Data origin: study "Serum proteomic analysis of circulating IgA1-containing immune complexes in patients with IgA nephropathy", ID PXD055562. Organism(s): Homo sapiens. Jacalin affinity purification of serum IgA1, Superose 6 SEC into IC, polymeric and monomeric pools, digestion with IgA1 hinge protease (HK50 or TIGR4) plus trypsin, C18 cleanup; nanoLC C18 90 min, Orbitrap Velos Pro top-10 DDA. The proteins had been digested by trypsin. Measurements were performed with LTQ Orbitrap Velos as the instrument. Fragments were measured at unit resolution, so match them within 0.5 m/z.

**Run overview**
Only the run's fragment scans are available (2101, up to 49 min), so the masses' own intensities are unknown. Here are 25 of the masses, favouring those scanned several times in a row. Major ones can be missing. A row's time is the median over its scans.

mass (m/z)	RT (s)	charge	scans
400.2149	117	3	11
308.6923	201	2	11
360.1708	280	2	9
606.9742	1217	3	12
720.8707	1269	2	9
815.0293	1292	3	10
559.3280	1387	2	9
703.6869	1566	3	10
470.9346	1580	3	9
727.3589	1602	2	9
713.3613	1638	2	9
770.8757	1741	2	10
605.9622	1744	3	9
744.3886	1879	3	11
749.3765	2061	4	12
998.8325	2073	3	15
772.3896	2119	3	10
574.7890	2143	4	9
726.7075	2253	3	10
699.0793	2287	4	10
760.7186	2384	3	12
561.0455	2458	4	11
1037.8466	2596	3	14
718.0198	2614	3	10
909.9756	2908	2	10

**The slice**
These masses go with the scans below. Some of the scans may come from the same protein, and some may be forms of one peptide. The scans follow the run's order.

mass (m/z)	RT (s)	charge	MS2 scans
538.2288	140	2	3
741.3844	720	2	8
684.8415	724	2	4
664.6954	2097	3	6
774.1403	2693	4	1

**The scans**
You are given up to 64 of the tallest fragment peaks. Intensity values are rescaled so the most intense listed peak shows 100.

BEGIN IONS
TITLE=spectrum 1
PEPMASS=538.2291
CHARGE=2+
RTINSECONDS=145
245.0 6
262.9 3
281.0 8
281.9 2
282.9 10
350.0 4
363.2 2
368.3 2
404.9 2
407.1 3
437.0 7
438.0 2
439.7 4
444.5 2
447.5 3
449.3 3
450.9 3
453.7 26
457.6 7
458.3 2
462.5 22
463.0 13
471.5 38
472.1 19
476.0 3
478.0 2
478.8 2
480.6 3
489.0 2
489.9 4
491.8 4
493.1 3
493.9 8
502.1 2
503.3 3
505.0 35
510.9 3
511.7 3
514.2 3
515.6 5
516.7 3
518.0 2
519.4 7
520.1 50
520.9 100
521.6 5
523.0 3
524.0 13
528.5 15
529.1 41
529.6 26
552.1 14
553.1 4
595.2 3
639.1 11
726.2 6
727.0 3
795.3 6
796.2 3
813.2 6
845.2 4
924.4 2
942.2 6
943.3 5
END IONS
Suggested sequence: TEHLASSSED
Estimated confidence: 99%
Identified fragments:
ion	m/z
y2-H2O	245.0
y2	262.9
y4	437.0
y4 13C	438.0
b4-H2O	463.0
b9(2+)	471.5
y5	524.0
precursor-H2O(2+)	529.1
b5	552.1
b5 13C	553.1
b6	639.1
b7	726.2
b7 13C	727.0
b8	813.2
y8	845.2
b9	942.2

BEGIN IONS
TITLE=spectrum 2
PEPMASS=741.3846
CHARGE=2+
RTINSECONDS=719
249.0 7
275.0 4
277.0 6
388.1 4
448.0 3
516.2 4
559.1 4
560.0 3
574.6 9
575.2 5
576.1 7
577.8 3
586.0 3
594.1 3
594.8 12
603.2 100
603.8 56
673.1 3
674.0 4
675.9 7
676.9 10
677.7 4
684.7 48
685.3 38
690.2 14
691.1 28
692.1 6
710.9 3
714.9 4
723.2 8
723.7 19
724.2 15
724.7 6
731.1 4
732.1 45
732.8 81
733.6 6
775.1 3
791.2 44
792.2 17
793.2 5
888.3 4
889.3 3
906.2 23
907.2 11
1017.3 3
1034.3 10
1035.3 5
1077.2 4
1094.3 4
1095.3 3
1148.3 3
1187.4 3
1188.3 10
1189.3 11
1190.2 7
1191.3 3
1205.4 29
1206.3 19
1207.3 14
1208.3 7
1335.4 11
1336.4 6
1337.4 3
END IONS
Suggested sequence: IYGNQDTSSQLKK
Estimated confidence: 99%
Identified fragments:
ion	m/z
a2	249.0
y2	275.0
b2	277.0
y3	388.1
b4	448.0
y4	516.2
b5-NH3	559.1
y10(2+)	574.6
b5	576.1
y5	603.2
y11(2+)	603.8
b6-NH3	674.0
y12(2+)	684.7
y6	690.2
b6	691.1
b6 13C	692.1
precursor-H2O(2+)	732.1
b7-NH3	775.1
y7	791.2
y8-H2O	888.3
y8	906.2
y8 13C	907.2
y9-NH3	1017.3
y9	1034.3
y9 13C	1035.3
b10-NH3	1077.2
b10	1094.3
b10 13C	1095.3
y10	1148.3
y11-H2O	1187.4
y11-NH3	1188.3
b11-H2O	1189.3
y11	1205.4
y11 13C	1206.3
b12	1335.4
b12 13C	1336.4

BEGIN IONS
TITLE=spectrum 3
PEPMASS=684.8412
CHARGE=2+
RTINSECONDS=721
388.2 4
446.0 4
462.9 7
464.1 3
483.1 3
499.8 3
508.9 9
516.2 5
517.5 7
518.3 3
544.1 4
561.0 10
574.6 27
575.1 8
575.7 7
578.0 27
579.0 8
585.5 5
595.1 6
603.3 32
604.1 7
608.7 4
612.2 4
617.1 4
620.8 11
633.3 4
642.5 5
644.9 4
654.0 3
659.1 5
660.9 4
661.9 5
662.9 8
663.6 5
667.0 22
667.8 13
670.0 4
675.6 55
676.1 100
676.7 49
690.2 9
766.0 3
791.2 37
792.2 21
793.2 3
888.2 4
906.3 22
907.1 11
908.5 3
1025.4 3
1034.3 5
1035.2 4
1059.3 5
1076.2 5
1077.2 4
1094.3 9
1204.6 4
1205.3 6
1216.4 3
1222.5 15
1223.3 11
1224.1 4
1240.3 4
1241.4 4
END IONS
Against scan 2, the neutral mass is about 113.09 Da lighter. Recurring here: that scan's y3, y4, y5, y6, y7, y8, y9 and y10(2+). Shifted by that mass: that scan's b5 to 462.9 (b4 here), b6 to 578.0 (b5 here), b12 to 1222.5 (b11 here).
Suggested sequence: YGNQDTSSQLKK
Estimated confidence: 99%
Identified fragments:
ion	m/z
y3	388.2
b4-NH3	446.0
b4	462.9
b4 13C	464.1
y9-H2O(2+)	508.9
y4	516.2
b5-NH3	561.0
y10(2+)	574.6
b5	578.0
b5 13C	579.0
y5	603.3
y5 13C	604.1
precursor-H2O(2+)	676.1
y6	690.2
y7	791.2
y7 13C	792.2
y8-H2O	888.2
y8	906.3
y8 13C	907.1
y9	1034.3
y9 13C	1035.2
b10-H2O	1076.2
b10	1094.3
b11	1222.5
b11 13C	1223.3

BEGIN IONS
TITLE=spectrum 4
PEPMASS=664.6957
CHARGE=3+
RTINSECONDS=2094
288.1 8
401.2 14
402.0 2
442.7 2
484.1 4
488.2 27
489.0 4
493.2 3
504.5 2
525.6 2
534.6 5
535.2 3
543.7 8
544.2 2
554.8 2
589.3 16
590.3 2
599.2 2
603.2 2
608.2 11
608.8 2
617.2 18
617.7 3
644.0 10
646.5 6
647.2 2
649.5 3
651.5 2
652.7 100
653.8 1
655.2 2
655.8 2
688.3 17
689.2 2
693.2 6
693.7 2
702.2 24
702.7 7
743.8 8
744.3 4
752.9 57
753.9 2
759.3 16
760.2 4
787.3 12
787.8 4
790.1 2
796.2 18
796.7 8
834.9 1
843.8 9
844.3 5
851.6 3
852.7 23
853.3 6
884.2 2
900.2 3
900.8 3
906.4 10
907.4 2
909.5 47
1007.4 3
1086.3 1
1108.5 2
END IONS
Suggested sequence: RQEPSQGTTTFAVTSILR
Estimated confidence: 99%
Identified fragments:
ion	m/z
y2	288.1
y3	401.2
y3 13C	402.0
b9-H2O(2+)	484.1
y4	488.2
y4 13C	489.0
b10-H2O(2+)	534.6
b10(2+)	543.7
y10(2+)	554.8
y5	589.3
y5 13C	590.3
b11-H2O(2+)	608.2
b11(2+)	617.2
b12-H2O(2+)	644.0
b12(2+)	652.7
y6	688.3
y6 13C	689.2
b13(2+)	702.2
b14-H2O(2+)	743.8
b14(2+)	752.9
y7	759.3
y7 13C	760.2
b15-H2O(2+)	787.3
b15(2+)	796.2
b16-H2O(2+)	843.8
b16(2+)	852.7
y8	906.4
y8 13C	907.4
b17(2+)	909.5
y9	1007.4
y10	1108.5

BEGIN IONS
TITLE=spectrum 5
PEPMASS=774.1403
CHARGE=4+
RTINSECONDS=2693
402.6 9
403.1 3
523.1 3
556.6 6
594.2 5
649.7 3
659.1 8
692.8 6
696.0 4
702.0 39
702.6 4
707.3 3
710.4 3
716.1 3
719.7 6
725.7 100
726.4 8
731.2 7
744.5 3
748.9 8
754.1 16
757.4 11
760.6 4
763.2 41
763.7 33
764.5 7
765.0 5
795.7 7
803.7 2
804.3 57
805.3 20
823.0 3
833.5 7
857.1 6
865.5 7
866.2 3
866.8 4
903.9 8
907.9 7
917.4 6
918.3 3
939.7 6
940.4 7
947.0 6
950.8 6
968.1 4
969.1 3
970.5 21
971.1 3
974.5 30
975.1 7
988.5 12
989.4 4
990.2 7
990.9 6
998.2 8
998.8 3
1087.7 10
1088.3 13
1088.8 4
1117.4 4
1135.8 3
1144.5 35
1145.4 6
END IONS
Suggested sequence: VAAEDWKKGETFSCMVGHEALPLAFTQK
Estimated confidence: 99%
Identified fragments:
ion	m/z
y7(2+)	402.6
y4	523.1
b13(2+)	725.7
y7	804.3
y7 13C	805.3
y15(2+)	823.0
y9-H2O	970.5
y9	988.5
y9 13C	989.4

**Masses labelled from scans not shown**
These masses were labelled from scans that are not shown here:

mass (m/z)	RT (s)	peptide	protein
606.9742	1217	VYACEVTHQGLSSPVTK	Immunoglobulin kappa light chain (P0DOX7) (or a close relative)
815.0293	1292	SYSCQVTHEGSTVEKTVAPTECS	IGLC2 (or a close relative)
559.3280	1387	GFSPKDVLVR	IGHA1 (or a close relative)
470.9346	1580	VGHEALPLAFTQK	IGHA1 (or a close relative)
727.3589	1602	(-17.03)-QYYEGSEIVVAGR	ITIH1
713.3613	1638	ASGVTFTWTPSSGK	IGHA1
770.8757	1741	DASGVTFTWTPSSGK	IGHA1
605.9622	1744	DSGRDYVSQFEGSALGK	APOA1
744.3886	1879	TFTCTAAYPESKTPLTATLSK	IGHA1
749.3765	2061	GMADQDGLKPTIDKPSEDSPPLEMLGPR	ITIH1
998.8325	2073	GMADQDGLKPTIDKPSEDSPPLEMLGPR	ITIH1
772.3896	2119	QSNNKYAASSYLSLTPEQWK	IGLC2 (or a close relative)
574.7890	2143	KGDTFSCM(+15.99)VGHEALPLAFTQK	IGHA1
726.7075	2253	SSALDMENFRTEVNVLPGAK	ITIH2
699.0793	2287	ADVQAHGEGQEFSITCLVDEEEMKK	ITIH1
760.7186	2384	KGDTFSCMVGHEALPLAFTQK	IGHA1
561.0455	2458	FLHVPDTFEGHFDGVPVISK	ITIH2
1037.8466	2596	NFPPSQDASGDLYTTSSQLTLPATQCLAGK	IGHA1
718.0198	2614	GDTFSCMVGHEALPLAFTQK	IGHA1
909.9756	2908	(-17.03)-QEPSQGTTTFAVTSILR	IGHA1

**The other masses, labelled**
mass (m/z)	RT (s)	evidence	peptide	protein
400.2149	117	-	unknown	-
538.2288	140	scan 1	TEHLASSSED	KNG1
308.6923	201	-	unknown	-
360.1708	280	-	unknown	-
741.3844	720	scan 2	IYGNQDTSSQLKK	ITIH2
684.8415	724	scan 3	YGNQDTSSQLKK	ITIH2
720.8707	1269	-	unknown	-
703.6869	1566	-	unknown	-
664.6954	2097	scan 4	RQEPSQGTTTFAVTSILR	IGHA1
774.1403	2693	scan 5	VAAEDWKKGETFSCMVGHEALPLAFTQK	Immunoglobulin alpha-2 heavy chain (P0DOX2) (or a close relative)

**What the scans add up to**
- Scans 2 and 3: 2 peptides of Inter-alpha-trypsin inhibitor heavy chain H2 (ITIH2, P19823). These scans cover residues 476-488 of its 946 residues.